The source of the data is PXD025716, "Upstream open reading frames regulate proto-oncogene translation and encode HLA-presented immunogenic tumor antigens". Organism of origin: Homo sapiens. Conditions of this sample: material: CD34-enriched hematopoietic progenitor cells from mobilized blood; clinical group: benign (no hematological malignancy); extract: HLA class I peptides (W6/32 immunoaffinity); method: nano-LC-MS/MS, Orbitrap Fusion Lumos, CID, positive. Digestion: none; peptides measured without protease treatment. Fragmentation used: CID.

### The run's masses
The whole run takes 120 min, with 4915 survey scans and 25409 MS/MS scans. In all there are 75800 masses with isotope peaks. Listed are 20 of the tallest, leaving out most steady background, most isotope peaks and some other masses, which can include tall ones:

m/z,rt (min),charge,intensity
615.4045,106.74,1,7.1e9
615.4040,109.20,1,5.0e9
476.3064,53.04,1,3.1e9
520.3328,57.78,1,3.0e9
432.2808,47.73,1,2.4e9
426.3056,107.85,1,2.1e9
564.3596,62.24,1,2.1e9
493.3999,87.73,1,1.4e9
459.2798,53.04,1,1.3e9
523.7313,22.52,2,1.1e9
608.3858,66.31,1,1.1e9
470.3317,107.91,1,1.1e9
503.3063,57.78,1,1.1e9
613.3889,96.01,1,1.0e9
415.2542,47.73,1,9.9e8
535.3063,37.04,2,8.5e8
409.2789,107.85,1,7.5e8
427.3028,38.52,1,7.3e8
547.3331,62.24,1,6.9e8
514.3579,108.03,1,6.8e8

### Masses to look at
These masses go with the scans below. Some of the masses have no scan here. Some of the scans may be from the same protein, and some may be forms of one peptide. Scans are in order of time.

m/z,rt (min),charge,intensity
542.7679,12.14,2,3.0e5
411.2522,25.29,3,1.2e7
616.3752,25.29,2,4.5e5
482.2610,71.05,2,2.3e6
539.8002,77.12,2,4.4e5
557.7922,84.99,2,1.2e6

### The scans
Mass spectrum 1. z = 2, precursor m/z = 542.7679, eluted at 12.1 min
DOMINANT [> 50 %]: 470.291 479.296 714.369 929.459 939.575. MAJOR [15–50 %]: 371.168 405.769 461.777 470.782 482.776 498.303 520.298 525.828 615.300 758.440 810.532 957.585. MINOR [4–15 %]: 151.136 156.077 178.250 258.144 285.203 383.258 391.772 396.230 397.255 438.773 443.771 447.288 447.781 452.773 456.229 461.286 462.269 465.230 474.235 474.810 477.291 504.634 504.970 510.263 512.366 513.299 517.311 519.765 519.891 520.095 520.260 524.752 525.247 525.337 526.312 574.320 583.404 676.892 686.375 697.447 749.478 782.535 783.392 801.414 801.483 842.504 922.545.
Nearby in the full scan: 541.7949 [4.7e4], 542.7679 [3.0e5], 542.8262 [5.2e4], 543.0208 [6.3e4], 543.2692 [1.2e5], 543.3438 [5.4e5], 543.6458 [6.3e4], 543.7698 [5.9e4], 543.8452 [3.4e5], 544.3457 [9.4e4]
Candidates:
  ARYSHVSQH	99%
Identified fragments: b8 (929.46) | b6 (714.37) | y3 (371.17) | b5 (615.30) | b7-H2O (783.39) | a6 (686.38) | b8-H2O^2 (456.23) | b8^2 (465.23) | y1 (156.08)
Apparently also in the isolation window: KRVKANLEK/2 at m/z 543.34, with b2 (285.20) | b4 (512.37) | y5 (574.32) | b5 (583.40) | b6 (697.45) | y7 (801.48) | b7 (810.53) | b8 (939.58) | y8 (957.59)

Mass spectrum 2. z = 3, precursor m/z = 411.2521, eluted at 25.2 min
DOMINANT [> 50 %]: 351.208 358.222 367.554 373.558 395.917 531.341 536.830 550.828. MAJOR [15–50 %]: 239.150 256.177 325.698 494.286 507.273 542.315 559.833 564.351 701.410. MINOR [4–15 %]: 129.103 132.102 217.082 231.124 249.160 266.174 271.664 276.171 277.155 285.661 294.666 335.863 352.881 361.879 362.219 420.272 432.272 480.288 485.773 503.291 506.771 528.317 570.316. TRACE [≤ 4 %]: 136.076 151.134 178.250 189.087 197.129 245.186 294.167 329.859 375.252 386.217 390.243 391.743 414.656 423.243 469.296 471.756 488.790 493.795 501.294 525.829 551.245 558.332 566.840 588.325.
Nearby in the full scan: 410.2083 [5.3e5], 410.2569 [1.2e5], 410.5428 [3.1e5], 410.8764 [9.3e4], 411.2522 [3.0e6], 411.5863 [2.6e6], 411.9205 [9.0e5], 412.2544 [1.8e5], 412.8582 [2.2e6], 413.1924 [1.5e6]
Candidates:
  VRFKHRYLL	99%
Identified fragments: y5^2 (351.21) | b8^2 (550.83) | b4 (531.34) | y4 (564.35) | y5 (701.41) | b5-H2O^2 (325.70) | b8-NH3^2 (542.32) | b2-NH3 (239.15) | b7^2 (494.29) | b2 (256.18) | internal RFK (432.27) | internal FK (276.17) | b4^2 (266.17) | y1 (132.10) | internal YL-CO (249.16) | internal YL (277.16) | b7-NH3^2 (485.77) | internal HRYL (570.32) | y2 (245.19) | y7^2 (488.79) | a3 (375.25) | y8^2 (566.84) | imm Y (136.08) | internal HR (294.17) | y8-NH3^2 (558.33) | b3-NH3 (386.22)

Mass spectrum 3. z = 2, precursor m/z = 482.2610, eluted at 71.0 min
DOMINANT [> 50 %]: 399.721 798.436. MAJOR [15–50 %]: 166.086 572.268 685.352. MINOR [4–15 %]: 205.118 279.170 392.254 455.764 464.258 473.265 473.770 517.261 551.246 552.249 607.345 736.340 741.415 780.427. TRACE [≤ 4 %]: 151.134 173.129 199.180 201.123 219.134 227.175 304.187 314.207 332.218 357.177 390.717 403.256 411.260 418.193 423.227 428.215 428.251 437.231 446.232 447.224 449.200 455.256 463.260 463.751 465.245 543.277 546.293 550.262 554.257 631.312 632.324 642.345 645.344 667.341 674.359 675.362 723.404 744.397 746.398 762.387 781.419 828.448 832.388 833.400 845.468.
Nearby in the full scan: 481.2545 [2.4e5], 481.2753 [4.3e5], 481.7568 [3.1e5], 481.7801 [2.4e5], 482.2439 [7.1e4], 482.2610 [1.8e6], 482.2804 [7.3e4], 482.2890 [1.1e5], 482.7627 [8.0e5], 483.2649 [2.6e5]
Candidates:
  QEVAGSLIF	55%
  NEISQLIF	45%
Identified fragments, taking the likeliest candidate: b8 (798.44) | b7 (685.35) | y1 (166.09) | b6 (572.27) | y3 (392.25) | y2 (279.17) | y6 (607.35) | b8-H2O (780.43) | b7-H2O (667.34) | b3 (357.18) | internal LI (227.18) | internal SL (201.12) | internal LI-CO (199.18) | internal SL-CO (173.13) | internal SLI (314.21) | b6-H2O (554.26) | b4 (428.22)

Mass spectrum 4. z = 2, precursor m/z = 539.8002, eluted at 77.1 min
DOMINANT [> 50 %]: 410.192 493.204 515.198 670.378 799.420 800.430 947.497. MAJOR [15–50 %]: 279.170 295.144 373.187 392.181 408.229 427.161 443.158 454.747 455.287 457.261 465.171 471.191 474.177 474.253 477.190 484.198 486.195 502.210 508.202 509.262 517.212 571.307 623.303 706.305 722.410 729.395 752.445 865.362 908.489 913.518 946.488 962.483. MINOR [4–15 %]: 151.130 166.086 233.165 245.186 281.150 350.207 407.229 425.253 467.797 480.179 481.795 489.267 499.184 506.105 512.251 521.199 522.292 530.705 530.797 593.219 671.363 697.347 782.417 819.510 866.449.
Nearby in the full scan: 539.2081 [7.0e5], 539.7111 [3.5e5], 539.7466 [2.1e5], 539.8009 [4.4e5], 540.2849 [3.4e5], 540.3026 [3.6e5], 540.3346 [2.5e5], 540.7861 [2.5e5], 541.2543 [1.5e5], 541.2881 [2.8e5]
Candidates:
  VIPQYQALF	99%
Identified fragments: b7 (800.43) | y2 (279.17) | b8 (913.52) | b6 (729.40) | y3 (350.21) | prec-H2O^2 (530.80) | y7 (866.45) | y1 (166.09) | b7-H2O (782.42)
Apparently also in the isolation window: VLLESEQFL/2 at m/z 539.29, with y3 (407.23) | b4 (455.29) | y5 (623.30) | b6 (671.36) | b7 (799.42) | b8 (946.49)

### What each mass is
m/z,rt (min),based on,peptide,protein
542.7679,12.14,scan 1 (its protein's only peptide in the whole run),ARYSHVSQH,PDCD11 (rests on one peptide)
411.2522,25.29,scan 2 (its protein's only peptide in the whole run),VRFKHRYLL,POP5 (rests on one peptide)
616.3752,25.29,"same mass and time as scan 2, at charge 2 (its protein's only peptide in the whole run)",VRFKHRYLL,POP5 (rests on one peptide)
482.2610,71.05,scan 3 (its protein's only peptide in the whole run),QEVAGSLIF (uncertain),"RETN, if the peptide is right (rests on one peptide)"
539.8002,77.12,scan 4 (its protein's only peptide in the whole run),VIPQYQALF,CLPX (rests on one peptide)
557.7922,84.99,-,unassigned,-